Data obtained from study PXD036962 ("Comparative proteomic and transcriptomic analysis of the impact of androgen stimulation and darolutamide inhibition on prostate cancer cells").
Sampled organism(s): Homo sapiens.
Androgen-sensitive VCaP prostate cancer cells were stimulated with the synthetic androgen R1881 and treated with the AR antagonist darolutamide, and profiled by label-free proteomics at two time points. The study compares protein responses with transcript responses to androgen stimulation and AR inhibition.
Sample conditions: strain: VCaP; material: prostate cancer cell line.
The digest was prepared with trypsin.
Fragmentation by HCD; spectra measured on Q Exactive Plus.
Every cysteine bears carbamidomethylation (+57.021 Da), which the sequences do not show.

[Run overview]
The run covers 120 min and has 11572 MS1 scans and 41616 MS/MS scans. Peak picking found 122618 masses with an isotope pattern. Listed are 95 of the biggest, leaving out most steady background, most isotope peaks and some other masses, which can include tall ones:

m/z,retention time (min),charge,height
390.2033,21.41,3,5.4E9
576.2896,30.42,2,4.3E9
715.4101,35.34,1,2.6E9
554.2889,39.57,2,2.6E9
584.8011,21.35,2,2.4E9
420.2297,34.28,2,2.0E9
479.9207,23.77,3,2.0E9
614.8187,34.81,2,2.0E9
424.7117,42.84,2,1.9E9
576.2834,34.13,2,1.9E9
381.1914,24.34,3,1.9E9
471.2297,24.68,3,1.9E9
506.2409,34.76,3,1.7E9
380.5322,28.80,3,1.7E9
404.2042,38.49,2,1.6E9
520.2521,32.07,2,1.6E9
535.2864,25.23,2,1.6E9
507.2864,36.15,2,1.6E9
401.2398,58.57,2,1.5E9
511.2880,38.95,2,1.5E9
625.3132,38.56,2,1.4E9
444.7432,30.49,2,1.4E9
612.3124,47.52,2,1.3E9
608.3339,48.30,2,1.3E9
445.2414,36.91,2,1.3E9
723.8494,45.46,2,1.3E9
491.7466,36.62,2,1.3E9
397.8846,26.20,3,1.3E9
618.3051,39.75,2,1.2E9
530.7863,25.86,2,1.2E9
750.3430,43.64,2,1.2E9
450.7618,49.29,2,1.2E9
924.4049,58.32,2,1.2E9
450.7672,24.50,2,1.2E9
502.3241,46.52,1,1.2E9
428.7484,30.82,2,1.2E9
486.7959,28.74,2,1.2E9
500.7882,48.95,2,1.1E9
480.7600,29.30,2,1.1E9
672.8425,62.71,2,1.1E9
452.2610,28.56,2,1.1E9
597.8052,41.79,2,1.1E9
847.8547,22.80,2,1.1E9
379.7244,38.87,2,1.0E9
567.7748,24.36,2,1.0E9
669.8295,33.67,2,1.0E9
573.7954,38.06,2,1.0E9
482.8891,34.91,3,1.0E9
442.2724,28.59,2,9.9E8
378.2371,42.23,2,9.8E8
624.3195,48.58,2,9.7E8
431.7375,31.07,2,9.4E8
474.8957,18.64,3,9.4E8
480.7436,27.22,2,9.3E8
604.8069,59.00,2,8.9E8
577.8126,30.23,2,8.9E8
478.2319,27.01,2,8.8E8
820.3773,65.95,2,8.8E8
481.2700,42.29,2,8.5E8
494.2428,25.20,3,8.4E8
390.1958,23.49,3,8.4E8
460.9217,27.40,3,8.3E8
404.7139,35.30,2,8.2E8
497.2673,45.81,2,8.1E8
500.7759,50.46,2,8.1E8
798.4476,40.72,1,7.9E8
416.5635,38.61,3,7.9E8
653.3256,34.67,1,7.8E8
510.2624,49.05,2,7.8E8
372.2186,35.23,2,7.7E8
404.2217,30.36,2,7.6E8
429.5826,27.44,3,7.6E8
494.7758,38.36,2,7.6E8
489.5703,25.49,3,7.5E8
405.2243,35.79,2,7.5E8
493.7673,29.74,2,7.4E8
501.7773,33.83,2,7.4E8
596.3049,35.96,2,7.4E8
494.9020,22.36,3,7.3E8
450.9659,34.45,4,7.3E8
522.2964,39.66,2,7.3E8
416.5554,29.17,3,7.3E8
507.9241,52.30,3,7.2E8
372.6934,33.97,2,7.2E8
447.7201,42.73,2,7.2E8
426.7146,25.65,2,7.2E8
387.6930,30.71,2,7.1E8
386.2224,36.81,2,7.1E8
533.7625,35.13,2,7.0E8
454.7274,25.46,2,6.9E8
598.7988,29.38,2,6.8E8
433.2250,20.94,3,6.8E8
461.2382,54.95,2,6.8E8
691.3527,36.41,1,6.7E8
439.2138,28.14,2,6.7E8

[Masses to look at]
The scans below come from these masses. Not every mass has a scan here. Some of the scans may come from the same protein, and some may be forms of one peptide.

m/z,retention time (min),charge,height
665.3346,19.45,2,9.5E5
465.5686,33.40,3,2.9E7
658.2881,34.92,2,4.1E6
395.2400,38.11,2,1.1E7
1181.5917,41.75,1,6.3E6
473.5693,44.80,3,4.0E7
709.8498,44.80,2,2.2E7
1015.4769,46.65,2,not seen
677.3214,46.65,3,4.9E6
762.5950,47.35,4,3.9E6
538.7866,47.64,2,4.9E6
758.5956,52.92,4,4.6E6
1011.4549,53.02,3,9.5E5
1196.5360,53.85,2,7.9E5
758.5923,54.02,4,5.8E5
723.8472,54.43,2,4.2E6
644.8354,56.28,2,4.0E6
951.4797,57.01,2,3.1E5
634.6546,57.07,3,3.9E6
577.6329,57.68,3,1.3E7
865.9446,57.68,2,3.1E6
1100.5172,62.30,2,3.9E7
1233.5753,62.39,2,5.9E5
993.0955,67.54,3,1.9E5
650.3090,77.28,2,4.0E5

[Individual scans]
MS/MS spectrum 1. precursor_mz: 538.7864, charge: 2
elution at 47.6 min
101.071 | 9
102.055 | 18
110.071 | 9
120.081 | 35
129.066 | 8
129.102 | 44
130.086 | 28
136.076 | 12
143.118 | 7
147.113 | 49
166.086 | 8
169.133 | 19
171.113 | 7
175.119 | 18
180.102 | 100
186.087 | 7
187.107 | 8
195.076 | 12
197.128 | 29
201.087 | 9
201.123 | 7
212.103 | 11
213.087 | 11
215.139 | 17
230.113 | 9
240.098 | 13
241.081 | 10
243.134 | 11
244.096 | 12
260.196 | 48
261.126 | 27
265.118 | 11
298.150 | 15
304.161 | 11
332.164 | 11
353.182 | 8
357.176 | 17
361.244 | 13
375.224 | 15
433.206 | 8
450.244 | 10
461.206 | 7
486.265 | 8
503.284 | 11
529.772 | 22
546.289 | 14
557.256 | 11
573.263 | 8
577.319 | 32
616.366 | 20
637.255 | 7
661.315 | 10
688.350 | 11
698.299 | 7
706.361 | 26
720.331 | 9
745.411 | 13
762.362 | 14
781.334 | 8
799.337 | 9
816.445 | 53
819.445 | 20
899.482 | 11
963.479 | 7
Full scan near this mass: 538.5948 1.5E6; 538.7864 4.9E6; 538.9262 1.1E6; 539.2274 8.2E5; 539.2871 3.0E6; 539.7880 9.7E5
Top hit: LM(ox)AEIQDLK
Confidence in the match: confident, 99%
Source protein: THO complex subunit 5 (THOC5, Q13769)
Ion assignments: 816.445 is y7+, 147.113 is y1+, 260.196 is y2+, 129.102 is y1-H2O+, 197.128 is b2-CH4SO+, 130.086 is y1-NH3+, 261.126 is b2+, 616.366 is y5+, 102.055 is immonium E, 357.176 is internal-IQD, 375.224 is y3+, 745.411 is y6+, 899.482 is y8-CH4SO+, 503.284 is y4+, 332.164 is b3+, 101.071 is immonium Q, 461.206 is b4+, 963.479 is y8+

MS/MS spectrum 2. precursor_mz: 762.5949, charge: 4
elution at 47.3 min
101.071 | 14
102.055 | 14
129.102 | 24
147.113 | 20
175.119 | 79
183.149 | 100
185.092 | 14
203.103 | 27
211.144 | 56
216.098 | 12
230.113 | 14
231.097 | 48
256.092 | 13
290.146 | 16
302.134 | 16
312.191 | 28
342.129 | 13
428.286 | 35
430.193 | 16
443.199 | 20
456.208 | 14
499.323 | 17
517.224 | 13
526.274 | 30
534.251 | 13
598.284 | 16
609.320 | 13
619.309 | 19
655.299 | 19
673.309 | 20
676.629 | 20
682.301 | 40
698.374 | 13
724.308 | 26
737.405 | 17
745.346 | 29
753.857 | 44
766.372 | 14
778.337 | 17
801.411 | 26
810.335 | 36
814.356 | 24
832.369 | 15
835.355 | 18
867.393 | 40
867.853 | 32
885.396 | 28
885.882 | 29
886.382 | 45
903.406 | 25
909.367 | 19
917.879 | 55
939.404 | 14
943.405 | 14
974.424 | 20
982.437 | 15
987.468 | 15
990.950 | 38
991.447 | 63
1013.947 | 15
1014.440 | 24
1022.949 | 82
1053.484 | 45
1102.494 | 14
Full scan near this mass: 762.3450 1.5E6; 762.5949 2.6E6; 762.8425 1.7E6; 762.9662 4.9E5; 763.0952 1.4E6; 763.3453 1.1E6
Top hit: TEAQSLDSAVPLTNGDTEDDADKM(ox)HVDR as its M+1 isotope
Confidence in the match: confident, 99%
Source protein: Ankyrin repeat domain-containing protein 10 (ANKRD10, Q9NXR5)
Ion assignments: 183.149 is internal-PL-CO, 1022.949 is y18++, 175.119 is y1+, 991.447 is y18-CH4SO++ M+1, 211.144 is internal-PL, 917.879 is y16++, 231.097 is b2+, 886.382 is b9-NH3+, 682.301 is y18+++, 990.950 is y18-CH4SO++, 810.335 is y14++, 526.274 is y4+, 885.882 is y16-CH4SO++, 312.191 is internal-PLT, 885.396 is b9-H2O+, 203.103 is a2+, 801.411 is y6+, 724.308 is y12++, 903.406 is b9+, 814.356 is b8-H2O+, 1014.440 is y18-NH3++, 673.309 is y5+, 974.424 is y17++, 655.299 is y5-H2O+, 909.367 is y16-NH3++, 778.337 is y14-CH4SO++, 737.405 is y6-CH4SO+, 430.193 is b4+, 290.146 is y2+, 598.284 is internal-PLTNGD, 302.134 is b3+, 982.437 is y27+++, 832.369 is b8+, 1013.947 is y18-H2O++, 987.468 is y8+, 102.055 is immonium E, 1102.494 is y9+, 101.071 is immonium Q, 517.224 is b5+, 216.098 is internal-QS

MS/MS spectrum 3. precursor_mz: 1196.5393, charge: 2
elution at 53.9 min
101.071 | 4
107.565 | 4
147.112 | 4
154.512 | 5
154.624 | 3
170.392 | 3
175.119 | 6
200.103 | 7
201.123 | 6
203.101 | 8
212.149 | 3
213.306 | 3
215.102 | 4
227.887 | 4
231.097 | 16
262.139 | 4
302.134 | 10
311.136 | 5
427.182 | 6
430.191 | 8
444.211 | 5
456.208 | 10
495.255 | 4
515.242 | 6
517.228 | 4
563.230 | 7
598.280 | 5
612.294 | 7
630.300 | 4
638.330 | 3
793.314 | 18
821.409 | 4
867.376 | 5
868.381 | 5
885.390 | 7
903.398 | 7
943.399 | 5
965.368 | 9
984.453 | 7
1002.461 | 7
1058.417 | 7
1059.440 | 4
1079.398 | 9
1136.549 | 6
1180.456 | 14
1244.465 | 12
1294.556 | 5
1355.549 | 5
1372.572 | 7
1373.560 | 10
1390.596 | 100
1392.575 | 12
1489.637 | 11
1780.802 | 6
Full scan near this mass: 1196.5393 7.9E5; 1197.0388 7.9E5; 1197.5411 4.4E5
Top hit: TEAQSLDSAVPLTNGDTEDDADK
Confidence in the match: confident, 99%
Source protein: Ankyrin repeat domain-containing protein 10 (ANKRD10, Q9NXR5)
Ion assignments: 1390.596 is y13+, 793.314 is y7+, 231.097 is b2+, 1180.456 is y11+, 1373.560 is y13-NH3+, 302.134 is b3+, 965.368 is y9+, 1079.398 is y10+, 430.191 is b4+, 203.101 is a2+, 563.230 is y5+, 612.294 is b6-H2O+, 1372.572 is y13-H2O+, 885.390 is b9-H2O+, 200.103 is internal-AQ, 984.453 is b10-H2O+, 903.398 is b9+, 1002.461 is b10+, 201.123 is internal-SL, 444.211 is internal-QSLD, 598.280 is internal-PLTNGD, 101.071 is immonium Q, 262.139 is y2+, 517.228 is b5+, 147.112 is y1+, 630.300 is b6+

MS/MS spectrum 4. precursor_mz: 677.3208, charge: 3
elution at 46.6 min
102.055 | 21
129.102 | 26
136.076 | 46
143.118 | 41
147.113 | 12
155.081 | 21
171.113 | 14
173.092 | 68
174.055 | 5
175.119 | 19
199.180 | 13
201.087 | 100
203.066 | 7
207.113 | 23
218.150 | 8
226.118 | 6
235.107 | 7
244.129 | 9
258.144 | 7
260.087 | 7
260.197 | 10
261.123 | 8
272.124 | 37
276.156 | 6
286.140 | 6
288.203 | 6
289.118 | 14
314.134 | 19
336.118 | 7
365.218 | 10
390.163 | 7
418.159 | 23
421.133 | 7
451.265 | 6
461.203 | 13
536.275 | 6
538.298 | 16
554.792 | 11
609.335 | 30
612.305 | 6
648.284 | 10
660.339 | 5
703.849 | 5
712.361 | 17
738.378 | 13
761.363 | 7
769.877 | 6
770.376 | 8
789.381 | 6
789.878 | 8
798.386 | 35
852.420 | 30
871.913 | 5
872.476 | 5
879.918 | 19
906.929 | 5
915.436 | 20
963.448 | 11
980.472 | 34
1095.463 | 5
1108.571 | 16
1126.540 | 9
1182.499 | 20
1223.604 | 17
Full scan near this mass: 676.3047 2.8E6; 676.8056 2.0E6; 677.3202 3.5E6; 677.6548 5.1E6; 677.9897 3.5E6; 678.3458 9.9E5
Top hit: AEAYGDSLDKQNEASYLR
Confidence in the match: confident, 99%
Source protein: Rab effector MyRIP (MYRIP, Q8NFW9)
Ion assignments: 201.087 is b2+, 173.092 is a2+, 136.076 is immonium Y, 272.124 is b3+, 798.386 is y14++, 980.472 is y8+, 852.420 is y7+, 609.335 is y5+, 207.113 is internal-AY-CO, 102.055 is immonium E, 915.436 is y16++, 175.119 is y1+, 879.918 is y15++, 1223.604 is y10+, 712.361 is y12++, 1108.571 is y9+, 538.298 is y4+, 738.378 is y6+, 963.448 is y8-NH3+, 554.792 is y9++, 244.129 is a3+, 789.878 is y14-NH3++, 770.376 is y13++ M+1, 761.363 is y13-NH3++, 203.066 is internal-DS, 260.087 is internal-GDS, 336.118 is internal-YGD, 235.107 is internal-AY, 288.203 is y2+, 769.877 is y13++, 451.265 is y3+, 789.381 is y14-H2O++, 612.305 is y10++, 660.339 is y11-NH3++, 703.849 is y12-NH3++, 906.929 is y16-NH3++

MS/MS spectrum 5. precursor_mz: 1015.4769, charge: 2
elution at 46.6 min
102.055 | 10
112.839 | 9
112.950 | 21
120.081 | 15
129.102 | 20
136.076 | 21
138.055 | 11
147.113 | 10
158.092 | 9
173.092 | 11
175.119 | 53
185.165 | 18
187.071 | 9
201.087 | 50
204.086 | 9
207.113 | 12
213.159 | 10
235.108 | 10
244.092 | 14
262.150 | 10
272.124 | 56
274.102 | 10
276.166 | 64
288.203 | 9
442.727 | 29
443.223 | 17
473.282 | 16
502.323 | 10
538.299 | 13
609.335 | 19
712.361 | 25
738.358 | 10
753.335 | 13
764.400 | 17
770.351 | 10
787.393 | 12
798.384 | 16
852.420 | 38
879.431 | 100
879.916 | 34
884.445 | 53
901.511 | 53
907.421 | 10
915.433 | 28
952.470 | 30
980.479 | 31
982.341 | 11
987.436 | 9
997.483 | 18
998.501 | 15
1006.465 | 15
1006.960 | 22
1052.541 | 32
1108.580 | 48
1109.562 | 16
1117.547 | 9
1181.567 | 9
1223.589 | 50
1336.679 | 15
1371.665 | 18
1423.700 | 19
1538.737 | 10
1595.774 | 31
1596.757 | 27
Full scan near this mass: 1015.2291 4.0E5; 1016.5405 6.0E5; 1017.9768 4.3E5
Same neutral mass as scan 4, at another charge and at about the same time. Shared peaks include that scan's y7+, y8+, y9+, y10+, y12++, y14++, y15++ and y16++.
Top hit: AEAYGDSLDKQNEASYLR
Confidence in the match: confident, 99%
Source protein: Rab effector MyRIP (MYRIP, Q8NFW9)
Ion assignments: 272.124 is b3+, 175.119 is y1+, 201.087 is b2+, 1223.589 is y10+, 1108.580 is y9+, 852.420 is y7+, 879.916 is y15++, 980.479 is y8+, 1595.774 is y14+, 915.433 is y16++, 712.361 is y12++, 1006.960 is p-NH3++, 136.076 is immonium Y, 1423.700 is y12+, 609.335 is y5+, 798.384 is y14++, 1006.465 is p-H2O++, 1336.679 is y11+, 244.092 is internal-NE, 538.299 is y4+, 207.113 is internal-AY-CO, 173.092 is a2+, 102.055 is immonium E, 235.108 is internal-AY, 1538.737 is y13+, 288.203 is y2+, 158.092 is y1-NH3+

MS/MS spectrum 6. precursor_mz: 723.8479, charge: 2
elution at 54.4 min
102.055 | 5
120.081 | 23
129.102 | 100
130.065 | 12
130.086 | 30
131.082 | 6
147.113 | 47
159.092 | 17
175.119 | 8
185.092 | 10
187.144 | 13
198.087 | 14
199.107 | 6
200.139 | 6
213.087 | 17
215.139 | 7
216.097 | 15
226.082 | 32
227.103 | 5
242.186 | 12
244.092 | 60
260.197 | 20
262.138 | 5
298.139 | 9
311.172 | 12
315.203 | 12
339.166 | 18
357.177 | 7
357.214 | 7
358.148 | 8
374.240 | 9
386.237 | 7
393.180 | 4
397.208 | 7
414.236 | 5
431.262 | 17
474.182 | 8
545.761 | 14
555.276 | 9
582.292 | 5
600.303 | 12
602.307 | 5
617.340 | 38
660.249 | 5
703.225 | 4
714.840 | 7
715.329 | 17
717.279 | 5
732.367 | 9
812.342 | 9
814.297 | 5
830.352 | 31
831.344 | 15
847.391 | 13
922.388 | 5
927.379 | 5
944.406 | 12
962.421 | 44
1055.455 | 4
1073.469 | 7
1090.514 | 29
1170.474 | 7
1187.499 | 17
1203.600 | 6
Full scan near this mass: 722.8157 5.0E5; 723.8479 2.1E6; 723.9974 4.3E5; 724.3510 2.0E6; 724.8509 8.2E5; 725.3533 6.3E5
Top hit: (fo)-GGTLKDDDWGNIK
Confidence in the match: probable, 90%
Source protein: Ubiquitin carboxyl-terminal hydrolase 14 (USP14, P54578)
Ion assignments: 129.102 is y1-H2O+, 244.092 is b3+, 147.113 is y1+, 962.421 is y8+, 617.340 is y5+, 226.082 is b3-H2O+, 830.352 is b8+, 130.086 is y1-NH3+, 1090.514 is y9+, 260.197 is y2+, 339.166 is b4-H2O+, 1187.499 is b11+, 715.329 is b7+, 431.262 is y4+, 159.092 is immonium W, 216.097 is a3+, 545.761 is y9++, 847.391 is y7+, 187.144 is internal-TL-CO, 242.186 is y2-H2O+, 600.303 is b6+, 944.406 is y8-H2O+, 732.367 is y6+, 812.342 is b8-H2O+, 374.240 is y3+, 358.148 is internal-WGN, 474.182 is internal-KDDD, 357.177 is b4+, 714.840 is p-H2O++, 215.139 is internal-TL, 1170.474 is b11-NH3+, 357.214 is y3-NH3+, 1203.600 is y10+, 602.307 is y10++, 582.292 is b6-H2O+, 414.236 is y4-NH3+

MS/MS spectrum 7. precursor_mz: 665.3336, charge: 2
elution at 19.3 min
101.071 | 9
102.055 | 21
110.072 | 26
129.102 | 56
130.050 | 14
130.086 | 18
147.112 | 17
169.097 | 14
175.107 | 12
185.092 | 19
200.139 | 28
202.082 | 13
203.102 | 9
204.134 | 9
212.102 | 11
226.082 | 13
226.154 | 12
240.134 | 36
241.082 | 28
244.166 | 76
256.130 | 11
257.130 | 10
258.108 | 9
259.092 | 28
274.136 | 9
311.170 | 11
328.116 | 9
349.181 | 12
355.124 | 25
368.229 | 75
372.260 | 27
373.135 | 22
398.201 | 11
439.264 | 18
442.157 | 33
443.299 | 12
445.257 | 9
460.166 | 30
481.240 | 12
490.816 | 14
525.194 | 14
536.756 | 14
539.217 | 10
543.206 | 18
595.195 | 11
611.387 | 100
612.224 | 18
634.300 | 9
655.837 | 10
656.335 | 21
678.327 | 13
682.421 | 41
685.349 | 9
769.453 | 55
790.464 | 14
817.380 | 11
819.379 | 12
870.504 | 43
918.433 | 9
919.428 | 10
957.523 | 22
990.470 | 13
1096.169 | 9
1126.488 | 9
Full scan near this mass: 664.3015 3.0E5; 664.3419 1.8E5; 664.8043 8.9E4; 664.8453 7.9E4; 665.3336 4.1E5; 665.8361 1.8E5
Top hit: (fo)-TENSTSAPAAKPK
Confidence in the match: probable, 90%
Source protein: Histone H1.0 (H1-0, P07305)
Ion assignments: 611.387 is y6+, 244.166 is y2+, 368.229 is internal-PAAK, 129.102 is y1-H2O+, 769.453 is y8+, 870.504 is y9+, 682.421 is y7+, 240.134 is internal-APA, 442.157 is b4-H2O+, 460.166 is b4+, 259.092 is b2+, 241.082 is b2-H2O+, 200.139 is internal-AK, 372.260 is y3+, 355.124 is b3-H2O+, 957.523 is y10+, 373.135 is b3+, 656.335 is p-H2O++, 102.055 is a1+, 543.206 is b5-H2O+, 130.086 is y1-NH3+, 147.112 is y1+, 130.050 is b1+, 169.097 is internal-AP, 202.082 is internal-NS, 226.154 is y2-H2O+, 443.299 is y4+, 311.170 is internal-APAA, 256.130 is internal-SAP

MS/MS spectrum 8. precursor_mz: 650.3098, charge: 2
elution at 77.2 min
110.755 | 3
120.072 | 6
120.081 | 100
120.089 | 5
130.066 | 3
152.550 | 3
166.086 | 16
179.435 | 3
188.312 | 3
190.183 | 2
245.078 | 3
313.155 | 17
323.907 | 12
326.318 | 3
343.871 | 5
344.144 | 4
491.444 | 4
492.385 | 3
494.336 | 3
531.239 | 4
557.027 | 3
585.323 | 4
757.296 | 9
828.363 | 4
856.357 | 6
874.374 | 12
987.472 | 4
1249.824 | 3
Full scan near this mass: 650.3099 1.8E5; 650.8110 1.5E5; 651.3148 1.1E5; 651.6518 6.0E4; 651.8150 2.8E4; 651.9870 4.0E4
Top hit: EDASKEDVIFF
Confidence in the match: confident, 99%
Source protein: Rho guanine nucleotide exchange factor 18 (ARHGEF18, Q6ZSZ5)
Ion assignments: 120.081 is immonium F, 313.155 is y2+, 166.086 is y1+, 874.374 is b8+, 757.296 is b7-H2O+, 856.357 is b8-H2O+, 987.472 is b9+, 344.144 is internal-EDV, 531.239 is b5+, 245.078 is b2+

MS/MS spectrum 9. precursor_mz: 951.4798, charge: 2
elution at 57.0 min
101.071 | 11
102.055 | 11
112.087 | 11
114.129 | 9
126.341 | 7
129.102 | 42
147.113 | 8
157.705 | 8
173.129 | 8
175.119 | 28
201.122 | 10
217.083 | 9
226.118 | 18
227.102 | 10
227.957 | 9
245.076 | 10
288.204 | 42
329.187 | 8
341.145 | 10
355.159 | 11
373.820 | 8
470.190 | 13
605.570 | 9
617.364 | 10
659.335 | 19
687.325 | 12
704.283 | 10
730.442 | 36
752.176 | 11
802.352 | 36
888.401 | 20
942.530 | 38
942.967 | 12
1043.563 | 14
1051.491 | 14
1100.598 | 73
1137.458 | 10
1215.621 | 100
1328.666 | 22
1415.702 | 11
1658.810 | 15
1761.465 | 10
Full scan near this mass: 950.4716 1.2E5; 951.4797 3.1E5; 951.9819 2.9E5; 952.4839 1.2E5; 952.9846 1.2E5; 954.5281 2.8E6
Top hit: KDENSIN(deam)GTPDITVEIR
Confidence in the match: confident, 99%
Source protein: Glycogen debranching enzyme (AGL, P35573)
Ion assignments: 1215.621 is y11+, 1100.598 is y10+, 288.204 is y2+, 942.530 is y8+, 802.352 is b7+, 730.442 is y6+, 175.119 is y1+, 659.335 is a6+, 226.118 is b2-H2O+, 1658.810 is y15+, 1043.563 is y9+, 470.190 is b4-NH3+, 942.967 is p-NH3++, 687.325 is b6+, 355.159 is b3-H2O+, 102.055 is immonium E, 112.087 is immonium R-NH3, 617.364 is y5+, 201.122 is internal-SI, 245.076 is internal-DE, 227.102 is b2-NH3+, 217.083 is internal-DE-CO, 173.129 is internal-SI-CO

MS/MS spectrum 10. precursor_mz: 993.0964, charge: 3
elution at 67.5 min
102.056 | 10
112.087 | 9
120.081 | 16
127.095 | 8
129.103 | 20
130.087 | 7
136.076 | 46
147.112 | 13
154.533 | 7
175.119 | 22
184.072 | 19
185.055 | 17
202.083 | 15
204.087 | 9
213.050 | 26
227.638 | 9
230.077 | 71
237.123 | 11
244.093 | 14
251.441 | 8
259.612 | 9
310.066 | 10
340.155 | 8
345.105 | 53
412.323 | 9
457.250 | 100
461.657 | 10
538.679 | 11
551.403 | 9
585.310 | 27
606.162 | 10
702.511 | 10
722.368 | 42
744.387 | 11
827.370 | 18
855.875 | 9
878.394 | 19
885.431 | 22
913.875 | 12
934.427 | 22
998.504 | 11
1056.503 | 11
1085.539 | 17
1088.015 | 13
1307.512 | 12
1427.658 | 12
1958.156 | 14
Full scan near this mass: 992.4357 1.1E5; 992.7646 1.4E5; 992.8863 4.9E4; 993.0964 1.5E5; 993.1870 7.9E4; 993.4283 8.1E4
Top hit: NDDYDNEEILTYEEM(ox)SLYHQPANR as its M+2 isotope
Confidence in the match: probable, 90%
Source protein: Protein PALS1 (PALS1, Q8N3R9)
Ion assignments: 457.250 is y4+, 230.077 is b2+, 345.105 is b3+, 136.076 is immonium Y, 722.368 is y6+, 585.310 is y5+, 213.050 is b2-NH3+, 934.427 is y15++, 885.431 is y7+, 175.119 is y1+, 827.370 is y13++, 1085.539 is y9+, 202.083 is a2+, 244.093 is internal-NE, 998.504 is y8+, 102.056 is immonium E, 606.162 is b5-NH3+, 112.087 is immonium R-NH3

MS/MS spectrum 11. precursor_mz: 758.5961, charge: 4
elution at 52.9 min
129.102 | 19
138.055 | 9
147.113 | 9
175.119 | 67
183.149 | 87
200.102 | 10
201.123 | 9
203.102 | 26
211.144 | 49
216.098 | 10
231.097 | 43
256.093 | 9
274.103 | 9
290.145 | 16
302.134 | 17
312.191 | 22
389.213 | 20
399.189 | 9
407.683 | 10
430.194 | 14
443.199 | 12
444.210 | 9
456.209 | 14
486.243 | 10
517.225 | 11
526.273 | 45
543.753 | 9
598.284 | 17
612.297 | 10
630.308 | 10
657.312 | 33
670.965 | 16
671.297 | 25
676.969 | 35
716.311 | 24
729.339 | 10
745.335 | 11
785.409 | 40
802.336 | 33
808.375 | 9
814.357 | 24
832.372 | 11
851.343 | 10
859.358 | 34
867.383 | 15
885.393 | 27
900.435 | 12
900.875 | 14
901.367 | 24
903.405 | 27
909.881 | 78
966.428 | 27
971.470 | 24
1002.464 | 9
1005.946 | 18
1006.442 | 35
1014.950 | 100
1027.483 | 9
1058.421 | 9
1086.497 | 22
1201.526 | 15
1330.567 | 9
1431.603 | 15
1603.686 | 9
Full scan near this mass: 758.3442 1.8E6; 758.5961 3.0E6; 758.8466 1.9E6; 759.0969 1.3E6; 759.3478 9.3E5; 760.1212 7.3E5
Top hit: TEAQSLDSAVPLTNGDTEDDADKMHVDR as its M+1 isotope
Confidence in the match: confident, 99%
Source protein: Ankyrin repeat domain-containing protein 10 (ANKRD10, Q9NXR5)
Ion assignments: 1014.950 is y18++, 183.149 is internal-PL-CO, 909.881 is y16++, 175.119 is y1+, 211.144 is internal-PL, 526.273 is y4+, 231.097 is b2+, 785.409 is y6+, 676.969 is y18+++, 1006.442 is y18-NH3++, 859.358 is y15++, 657.312 is y5+, 802.336 is y14++, 903.405 is b9+, 885.393 is b9-H2O+, 966.428 is y17++, 203.102 is a2+, 716.311 is y12++, 971.470 is y8+, 901.367 is y16-NH3++, 814.357 is b8-H2O+, 312.191 is internal-PLT, 1086.497 is y9+, 389.213 is y3+, 1005.946 is y18-H2O++, 598.284 is internal-PLTNGD, 302.134 is b3+, 290.145 is y2+, 1431.603 is y12+, 1201.526 is y10+, 900.875 is y16-H2O++, 430.194 is b4+, 900.435 is y7+, 832.372 is b8+, 517.225 is b5+, 745.335 is b7+, 630.308 is b6+, 612.297 is b6-H2O+, 486.243 is y8++, 216.098 is internal-QS, 200.102 is internal-AQ, 543.753 is y9++, 201.123 is internal-SL, 444.210 is internal-QSLD, 274.103 is internal-DSA, 1330.567 is y11+, 1002.464 is b10+, 256.093 is internal-DSA-H2O

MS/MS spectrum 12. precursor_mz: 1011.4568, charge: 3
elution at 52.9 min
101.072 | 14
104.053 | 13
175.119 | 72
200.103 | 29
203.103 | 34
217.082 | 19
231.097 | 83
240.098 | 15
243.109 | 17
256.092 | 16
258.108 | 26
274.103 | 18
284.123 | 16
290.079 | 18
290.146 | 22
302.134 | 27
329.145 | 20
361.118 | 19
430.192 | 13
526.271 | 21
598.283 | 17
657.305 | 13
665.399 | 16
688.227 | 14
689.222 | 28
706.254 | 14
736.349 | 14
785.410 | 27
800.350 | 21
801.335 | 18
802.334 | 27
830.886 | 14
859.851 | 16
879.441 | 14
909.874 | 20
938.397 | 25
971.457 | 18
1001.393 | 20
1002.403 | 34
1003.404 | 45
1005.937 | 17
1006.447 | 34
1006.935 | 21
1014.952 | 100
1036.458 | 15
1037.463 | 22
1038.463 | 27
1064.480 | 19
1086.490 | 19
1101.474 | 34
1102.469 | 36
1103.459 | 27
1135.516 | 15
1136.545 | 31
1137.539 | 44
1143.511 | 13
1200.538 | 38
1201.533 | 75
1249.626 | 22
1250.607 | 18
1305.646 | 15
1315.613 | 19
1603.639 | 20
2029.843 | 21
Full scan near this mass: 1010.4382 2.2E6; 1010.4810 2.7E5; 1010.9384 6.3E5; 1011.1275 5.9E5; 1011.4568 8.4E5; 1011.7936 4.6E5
Top hit: TEAQSLDSAVPLTNGDTEDDADKMHVDR as its M+2 isotope
Confidence in the match: confident, 98%
Source protein: Ankyrin repeat domain-containing protein 10 (ANKRD10, Q9NXR5)
Ion assignments: 1014.952 is y18++, 231.097 is b2+, 1201.533 is y10+, 175.119 is y1+, 203.103 is a2+, 1006.447 is y18-NH3++, 200.103 is internal-AQ, 802.334 is y14++, 785.410 is y6+, 302.134 is b3+, 290.146 is y2+, 526.271 is y4+, 909.874 is y16++, 1603.639 is y14+, 329.145 is internal-EAQ, 217.082 is internal-DT, 1064.480 is y19++, 1086.490 is y9+, 971.457 is y8+, 274.103 is internal-DSA, 1005.937 is y18-H2O++, 598.283 is internal-PLTNGD, 256.092 is internal-DSA-H2O, 284.123 is b3-H2O+, 101.072 is immonium Q, 430.192 is b4+, 104.053 is immonium M, 1143.511 is y21++, 657.305 is y5+

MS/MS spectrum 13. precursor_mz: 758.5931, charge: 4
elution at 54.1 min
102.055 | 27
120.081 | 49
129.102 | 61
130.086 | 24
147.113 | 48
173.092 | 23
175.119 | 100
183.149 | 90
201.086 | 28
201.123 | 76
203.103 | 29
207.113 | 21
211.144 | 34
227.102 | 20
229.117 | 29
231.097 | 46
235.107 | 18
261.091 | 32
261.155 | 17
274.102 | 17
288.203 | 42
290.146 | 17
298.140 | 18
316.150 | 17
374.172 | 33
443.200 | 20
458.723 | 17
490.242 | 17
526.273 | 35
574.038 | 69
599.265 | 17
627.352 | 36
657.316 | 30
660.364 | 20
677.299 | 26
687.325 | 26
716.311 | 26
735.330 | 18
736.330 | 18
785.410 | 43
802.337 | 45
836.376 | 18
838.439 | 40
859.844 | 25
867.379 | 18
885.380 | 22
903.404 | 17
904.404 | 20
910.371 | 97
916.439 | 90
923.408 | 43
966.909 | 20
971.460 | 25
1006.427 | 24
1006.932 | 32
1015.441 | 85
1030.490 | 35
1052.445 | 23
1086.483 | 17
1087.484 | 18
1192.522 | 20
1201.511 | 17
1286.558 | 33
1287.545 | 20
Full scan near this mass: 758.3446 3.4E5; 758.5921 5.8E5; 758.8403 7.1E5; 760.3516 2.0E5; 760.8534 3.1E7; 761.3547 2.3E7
Top hit: TEAQSLDSAVPLTN(deam)GDTEDDADKMHVDR
Confidence in the match: confident, 99%
Source protein: Ankyrin repeat domain-containing protein 10 (ANKRD10, Q9NXR5)
Ion assignments: 175.119 is y1+, 910.371 is y16++, 1015.441 is y18++, 231.097 is b2+, 802.337 is y14++, 785.410 is y6+, 526.273 is y4+, 1006.932 is y18-NH3++, 657.316 is y5+, 203.103 is a2+, 102.055 is immonium E, 716.311 is y12++, 677.299 is y18+++, 859.844 is y15++, 971.460 is y8+, 1006.427 is y18-H2O++, 885.380 is b9-H2O+, 966.909 is y17++, 1192.522 is y22-H2O++, 1087.484 is y9+ M+1, 298.140 is internal-SLD-H2O, 290.146 is y2+, 316.150 is internal-SLD, 903.404 is b9+, 1201.511 is y10+, 1086.483 is y9+, 599.265 is internal-PLTN(deam)GD, 274.102 is internal-DSA

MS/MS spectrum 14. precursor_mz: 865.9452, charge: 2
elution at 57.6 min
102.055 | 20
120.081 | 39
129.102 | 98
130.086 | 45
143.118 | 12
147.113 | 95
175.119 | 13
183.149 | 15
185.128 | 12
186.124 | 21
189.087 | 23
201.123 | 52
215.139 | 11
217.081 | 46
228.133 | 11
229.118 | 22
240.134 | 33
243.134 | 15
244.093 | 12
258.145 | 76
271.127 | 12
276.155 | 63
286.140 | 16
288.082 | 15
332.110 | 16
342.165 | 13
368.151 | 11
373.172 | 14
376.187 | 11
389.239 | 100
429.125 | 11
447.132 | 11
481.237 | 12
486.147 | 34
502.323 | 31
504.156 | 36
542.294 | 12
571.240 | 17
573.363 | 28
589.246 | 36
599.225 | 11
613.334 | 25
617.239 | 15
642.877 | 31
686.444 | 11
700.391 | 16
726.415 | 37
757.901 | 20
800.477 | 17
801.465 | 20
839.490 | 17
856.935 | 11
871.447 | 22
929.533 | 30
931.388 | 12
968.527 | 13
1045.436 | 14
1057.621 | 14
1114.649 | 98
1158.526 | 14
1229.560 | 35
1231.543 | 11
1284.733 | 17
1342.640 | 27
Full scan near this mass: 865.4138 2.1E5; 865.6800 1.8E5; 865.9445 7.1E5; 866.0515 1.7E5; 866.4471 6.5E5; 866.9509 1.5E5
Top hit: SEDDGIGKENLAILEK
Confidence in the match: confident, 99%
Source protein: Ubiquitin-conjugating enzyme E2 Q1 (UBE2Q1, Q7Z7E8)
Ion assignments: 389.239 is y3+, 1114.649 is y10+, 129.102 is y1-H2O+, 147.113 is y1+, 258.145 is y2-H2O+, 276.155 is y2+, 217.081 is b2+, 130.086 is y1-NH3+, 504.156 is b5+, 589.246 is a6+, 1229.560 is b12+, 486.147 is b5-H2O+, 642.877 is y12++, 502.323 is y4+, 929.533 is y8+, 573.363 is y5+, 1342.640 is b13+, 189.087 is a2+, 186.124 is internal-GK, 102.055 is immonium E, 757.901 is y14++, 800.477 is y7+, 1284.733 is y12+, 332.110 is b3+, 700.391 is y13++, 286.140 is internal-DGI, 617.239 is b6+, 288.082 is internal-DDG, 243.134 is internal-LE, 1045.436 is b10+, 1057.621 is y9+, 1158.526 is b11+, 185.128 is internal-LA, 931.388 is b9+, 244.093 is internal-EN, 228.133 is internal-NL, 856.935 is p-H2O++, 429.125 is b4-H2O+, 686.444 is y6+, 599.225 is b6-H2O+, 215.139 is internal-LE-CO, 447.132 is b4+

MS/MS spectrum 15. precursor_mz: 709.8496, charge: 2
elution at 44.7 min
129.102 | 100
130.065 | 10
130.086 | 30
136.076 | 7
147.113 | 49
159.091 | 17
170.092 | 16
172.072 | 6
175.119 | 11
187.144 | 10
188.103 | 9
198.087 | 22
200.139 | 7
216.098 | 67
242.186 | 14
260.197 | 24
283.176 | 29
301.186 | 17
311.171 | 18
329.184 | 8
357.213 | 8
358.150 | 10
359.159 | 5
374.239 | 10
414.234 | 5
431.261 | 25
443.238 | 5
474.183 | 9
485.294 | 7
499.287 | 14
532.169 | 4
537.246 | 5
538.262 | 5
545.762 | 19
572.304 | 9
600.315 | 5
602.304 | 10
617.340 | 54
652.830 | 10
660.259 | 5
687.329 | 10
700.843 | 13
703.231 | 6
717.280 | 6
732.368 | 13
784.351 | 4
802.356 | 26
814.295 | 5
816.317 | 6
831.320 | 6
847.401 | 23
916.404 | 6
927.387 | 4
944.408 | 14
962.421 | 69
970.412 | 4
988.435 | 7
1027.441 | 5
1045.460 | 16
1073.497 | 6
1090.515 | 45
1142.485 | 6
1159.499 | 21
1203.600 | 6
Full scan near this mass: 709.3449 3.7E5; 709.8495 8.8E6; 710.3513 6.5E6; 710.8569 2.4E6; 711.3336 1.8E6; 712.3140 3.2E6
Compared with scan 6, this peptide measures about 28.00 Da lighter. The peaks in common include scan 6's y5+, y6+, y7+, y8+, y9+, y9++, y10+ and y10++. Moved by the same mass: that scan's b3+ to 216.098, b4+ to 329.184, b6+ to 572.304, b7+ to 687.329, b8+ to 802.356.
Top hit: GGTLKDDDWGNIK
Confidence in the match: confident, 99%
Source protein: Ubiquitin carboxyl-terminal hydrolase 14 (USP14, P54578)
Ion assignments: 129.102 is y1-H2O+, 962.421 is y8+, 216.098 is b3+, 617.340 is y5+, 147.113 is y1+, 1090.515 is y9+, 130.086 is y1-NH3+, 802.356 is b8+, 431.261 is y4+, 260.197 is y2+, 847.401 is y7+, 198.087 is b3-H2O+, 1159.499 is b11+, 545.762 is y9++, 311.171 is b4-H2O+, 159.091 is immonium W, 301.186 is a4+, 1045.460 is b10+, 242.186 is y2-H2O+, 944.408 is y8-H2O+, 700.843 is p-H2O++, 732.368 is y6+, 374.239 is y3+, 652.830 is y11++, 358.150 is internal-WGN, 602.304 is y10++, 687.329 is b7+, 572.304 is b6+, 188.103 is a3+, 474.183 is internal-KDDD, 329.184 is b4+, 357.213 is y3-NH3+, 988.435 is b9+, 1203.600 is y10+, 1073.497 is y9-NH3+, 172.072 is internal-GN, 1142.485 is b11-NH3+, 600.315 is y5-NH3+, 359.159 is internal-KDD, 537.246 is y9-NH3++, 1027.441 is b10-H2O+, 414.234 is y4-NH3+, 532.169 is internal-DDDW, 784.351 is b8-H2O+

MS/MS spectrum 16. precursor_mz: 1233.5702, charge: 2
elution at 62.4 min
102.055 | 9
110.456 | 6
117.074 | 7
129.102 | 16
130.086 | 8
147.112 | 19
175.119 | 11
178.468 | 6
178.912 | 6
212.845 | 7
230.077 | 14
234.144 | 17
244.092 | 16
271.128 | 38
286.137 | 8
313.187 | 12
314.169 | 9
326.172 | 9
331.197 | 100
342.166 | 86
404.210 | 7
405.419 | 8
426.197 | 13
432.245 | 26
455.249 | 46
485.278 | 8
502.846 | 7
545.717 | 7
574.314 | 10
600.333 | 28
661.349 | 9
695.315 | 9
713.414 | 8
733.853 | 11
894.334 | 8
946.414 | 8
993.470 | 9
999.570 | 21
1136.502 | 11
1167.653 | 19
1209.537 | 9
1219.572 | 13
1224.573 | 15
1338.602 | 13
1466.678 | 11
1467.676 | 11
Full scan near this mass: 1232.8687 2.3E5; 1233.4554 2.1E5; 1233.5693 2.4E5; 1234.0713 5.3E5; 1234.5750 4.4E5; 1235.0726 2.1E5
Top hit: (fo)-LEAIEDDSVKETDSSSASAATPSK
Confidence in the match: probable, 90%
Source protein: Ubiquitin carboxyl-terminal hydrolase 14 (USP14, P54578)
Ion assignments: 331.197 is y3+, 342.166 is b3+, 455.249 is b4+, 271.128 is b2+, 432.245 is y4+, 147.112 is y1+, 234.144 is y2+, 129.102 is y1-H2O+, 1224.573 is p-H2O++, 1338.602 is y14+, 313.187 is y3-H2O+, 1467.676 is y15+ M+1, 1466.678 is y15+, 733.853 is y15++, 574.314 is y6+, 1209.537 is y13+, 314.169 is a3+, 661.349 is y7+, 993.470 is y11+, 102.055 is immonium E, 286.137 is internal-TPS, 485.278 is y5-H2O+, 130.086 is y1-NH3+

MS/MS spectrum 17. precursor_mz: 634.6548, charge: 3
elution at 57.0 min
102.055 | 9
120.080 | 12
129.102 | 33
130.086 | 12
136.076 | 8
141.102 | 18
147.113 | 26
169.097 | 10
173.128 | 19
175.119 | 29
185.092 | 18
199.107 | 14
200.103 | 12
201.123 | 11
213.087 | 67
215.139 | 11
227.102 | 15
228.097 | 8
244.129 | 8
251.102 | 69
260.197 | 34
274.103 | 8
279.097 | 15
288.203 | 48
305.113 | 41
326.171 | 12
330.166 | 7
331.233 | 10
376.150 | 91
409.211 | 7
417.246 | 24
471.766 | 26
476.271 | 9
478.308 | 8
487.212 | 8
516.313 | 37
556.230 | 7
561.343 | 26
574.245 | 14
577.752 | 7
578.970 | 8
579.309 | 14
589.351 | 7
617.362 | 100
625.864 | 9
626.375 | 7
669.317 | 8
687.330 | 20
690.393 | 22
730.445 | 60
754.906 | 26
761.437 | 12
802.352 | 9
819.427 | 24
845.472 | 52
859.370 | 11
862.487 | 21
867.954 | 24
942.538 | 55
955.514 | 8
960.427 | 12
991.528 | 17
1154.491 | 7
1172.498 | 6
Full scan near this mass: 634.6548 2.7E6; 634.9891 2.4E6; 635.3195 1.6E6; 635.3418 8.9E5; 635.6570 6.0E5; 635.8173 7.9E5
The same neutral mass as scan 9, at another charge and at about the same time. Shared peaks include that scan's b6+, b7+, y1+, y2+, y5+ and y6+.
Top hit: KDENSIN(deam)GTPDITVEIR
Confidence in the match: confident, 99%
Source protein: Glycogen debranching enzyme (AGL, P35573)
Ion assignments: 617.362 is y5+, 213.087 is internal-PD, 730.445 is y6+, 845.472 is y7+, 288.203 is y2+, 516.313 is y4+, 175.119 is y1+, 471.766 is y8++, 417.246 is y3+, 687.330 is b6+, 173.128 is internal-SI-CO, 185.092 is internal-PD-CO, 227.102 is b2-NH3+, 199.107 is internal-TP, 574.245 is b5+, 326.171 is internal-PDI, 960.427 is b9+, 859.370 is b8+, 201.123 is internal-SI, 215.139 is internal-IT, 102.055 is immonium E, 802.352 is b7+, 669.317 is b6-H2O+, 274.103 is internal-N(deam)GT, 244.129 is b2+, 487.212 is b4+, 577.752 is b11-H2O++, 1154.491 is b11-H2O+, 556.230 is b5-H2O+, 330.166 is internal-DIT, 1172.498 is b11+

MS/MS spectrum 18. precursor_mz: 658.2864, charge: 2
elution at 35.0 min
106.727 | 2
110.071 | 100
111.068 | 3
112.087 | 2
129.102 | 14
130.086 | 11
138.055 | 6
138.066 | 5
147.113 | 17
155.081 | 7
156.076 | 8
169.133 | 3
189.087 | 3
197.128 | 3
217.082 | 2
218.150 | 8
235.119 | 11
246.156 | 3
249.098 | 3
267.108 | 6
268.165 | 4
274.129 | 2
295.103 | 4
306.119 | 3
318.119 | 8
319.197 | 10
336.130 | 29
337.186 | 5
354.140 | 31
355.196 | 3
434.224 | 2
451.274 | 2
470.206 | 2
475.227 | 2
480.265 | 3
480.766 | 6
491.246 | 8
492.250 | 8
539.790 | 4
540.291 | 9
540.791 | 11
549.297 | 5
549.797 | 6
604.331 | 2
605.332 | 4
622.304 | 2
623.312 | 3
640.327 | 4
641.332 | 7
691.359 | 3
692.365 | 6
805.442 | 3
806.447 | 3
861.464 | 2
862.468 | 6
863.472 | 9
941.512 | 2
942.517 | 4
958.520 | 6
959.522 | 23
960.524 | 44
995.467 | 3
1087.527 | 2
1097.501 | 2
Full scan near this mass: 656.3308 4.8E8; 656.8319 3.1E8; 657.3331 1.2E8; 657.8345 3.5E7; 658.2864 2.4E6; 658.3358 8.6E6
Top hit: AM(ox)EGEVNVCYK
Confidence in the match: probable, 90%
Source protein: THO complex subunit 5 (THOC5, Q13769)
Ion assignments: 147.113 is y1+, 129.102 is y1-H2O+, 130.086 is y1-NH3+, 155.081 is b2-CH4SO+, 470.206 is y3+, 1097.501 is y9+

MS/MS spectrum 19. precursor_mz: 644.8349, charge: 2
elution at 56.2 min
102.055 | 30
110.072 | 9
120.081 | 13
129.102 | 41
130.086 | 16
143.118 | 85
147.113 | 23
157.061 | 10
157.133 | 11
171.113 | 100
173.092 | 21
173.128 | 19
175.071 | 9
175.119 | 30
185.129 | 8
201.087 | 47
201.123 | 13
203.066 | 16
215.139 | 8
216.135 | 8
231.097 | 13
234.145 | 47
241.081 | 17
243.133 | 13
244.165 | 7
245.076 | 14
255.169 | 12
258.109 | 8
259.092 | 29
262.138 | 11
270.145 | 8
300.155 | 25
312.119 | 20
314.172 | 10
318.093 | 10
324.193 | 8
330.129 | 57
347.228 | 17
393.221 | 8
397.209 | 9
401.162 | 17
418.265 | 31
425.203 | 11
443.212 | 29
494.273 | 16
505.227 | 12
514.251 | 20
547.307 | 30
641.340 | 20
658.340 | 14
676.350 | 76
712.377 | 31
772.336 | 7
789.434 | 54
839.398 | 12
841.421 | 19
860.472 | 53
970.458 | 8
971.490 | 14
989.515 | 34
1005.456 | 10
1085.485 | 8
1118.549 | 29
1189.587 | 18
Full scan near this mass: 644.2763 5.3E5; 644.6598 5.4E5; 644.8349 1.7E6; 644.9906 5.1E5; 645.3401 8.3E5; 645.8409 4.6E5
Top hit: VAEEAIEEAISK
Confidence in the match: confident, 99%
Source protein: Rab effector MyRIP (MYRIP, Q8NFW9)
Ion assignments: 171.113 is b2+, 143.118 is a2+, 676.350 is y6+, 330.129 is internal-AEE, 789.434 is y7+, 860.472 is y8+, 201.087 is internal-AE, 234.145 is y2+, 129.102 is y1-H2O+, 989.515 is y9+, 418.265 is y4+, 102.055 is immonium E, 547.307 is y5+, 259.092 is internal-EE, 1118.549 is y10+, 443.212 is internal-EEAI, 300.155 is b3+, 147.113 is y1+, 173.092 is internal-AE-CO, 312.119 is internal-AEE-H2O, 173.128 is internal-IS-CO, 1189.587 is y11+, 347.228 is y3+, 241.081 is internal-EE-H2O, 130.086 is y1-NH3+, 658.340 is y6-H2O+, 243.133 is internal-IE, 201.123 is internal-IS, 231.097 is internal-EE-CO, 157.133 is internal-AI-CO, 314.172 is internal-EAI, 185.129 is internal-AI, 215.139 is internal-IE-CO, 216.135 is y2-H2O+

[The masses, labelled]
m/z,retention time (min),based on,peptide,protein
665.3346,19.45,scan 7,(fo)-TENSTSAPAAKPK,H1-0
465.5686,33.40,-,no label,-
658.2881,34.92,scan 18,AM(ox)EGEVNVCYK,THOC5
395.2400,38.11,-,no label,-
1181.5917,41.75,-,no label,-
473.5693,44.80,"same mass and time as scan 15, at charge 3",GGTLKDDDWGNIK,USP14
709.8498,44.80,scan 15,GGTLKDDDWGNIK,USP14
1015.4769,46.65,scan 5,AEAYGDSLDKQNEASYLR,MYRIP
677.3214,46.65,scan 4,AEAYGDSLDKQNEASYLR,MYRIP
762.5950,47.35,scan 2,TEAQSLDSAVPLTNGDTEDDADKM(ox)HVDR as its M+1 isotope,ANKRD10
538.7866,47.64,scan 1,LM(ox)AEIQDLK,THOC5
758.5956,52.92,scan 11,TEAQSLDSAVPLTNGDTEDDADKMHVDR as its M+1 isotope,ANKRD10
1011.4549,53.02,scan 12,TEAQSLDSAVPLTNGDTEDDADKMHVDR as its M+2 isotope,ANKRD10
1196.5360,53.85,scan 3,TEAQSLDSAVPLTNGDTEDDADK,ANKRD10
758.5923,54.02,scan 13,TEAQSLDSAVPLTN(deam)GDTEDDADKMHVDR,ANKRD10
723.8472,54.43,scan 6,(fo)-GGTLKDDDWGNIK,USP14
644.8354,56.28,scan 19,VAEEAIEEAISK,MYRIP
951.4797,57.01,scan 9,KDENSIN(deam)GTPDITVEIR,AGL
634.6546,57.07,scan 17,KDENSIN(deam)GTPDITVEIR,AGL
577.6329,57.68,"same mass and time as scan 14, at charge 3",SEDDGIGKENLAILEK,UBE2Q1
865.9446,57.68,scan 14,SEDDGIGKENLAILEK,UBE2Q1
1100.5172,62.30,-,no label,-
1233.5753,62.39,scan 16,(fo)-LEAIEDDSVKETDSSSASAATPSK,USP14
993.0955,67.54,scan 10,NDDYDNEEILTYEEM(ox)SLYHQPANR as its M+2 isotope,PALS1
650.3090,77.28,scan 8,EDASKEDVIFF,ARHGEF18

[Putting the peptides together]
- Scans 1 and 18: 2 peptides of THO complex subunit 5 (THOC5, Q13769). These scans cover residues 65-73 and 600-610 of its 683 residues.
- Scans 2, 3, 11, 12 and 13: 2 peptides of Ankyrin repeat domain-containing protein 10 (ANKRD10, Q9NXR5). These scans cover residues 229-256 of its 420 residues.
- Scans 4, 5 and 19: 2 peptides of Rab effector MyRIP (MYRIP, Q8NFW9). These scans cover residues 197-226 of its 859 residues.
- Scans 6, 15 and 16: 2 peptides of Ubiquitin carboxyl-terminal hydrolase 14 (USP14, P54578). These scans cover residues 50-62 and 215-238 of its 494 residues.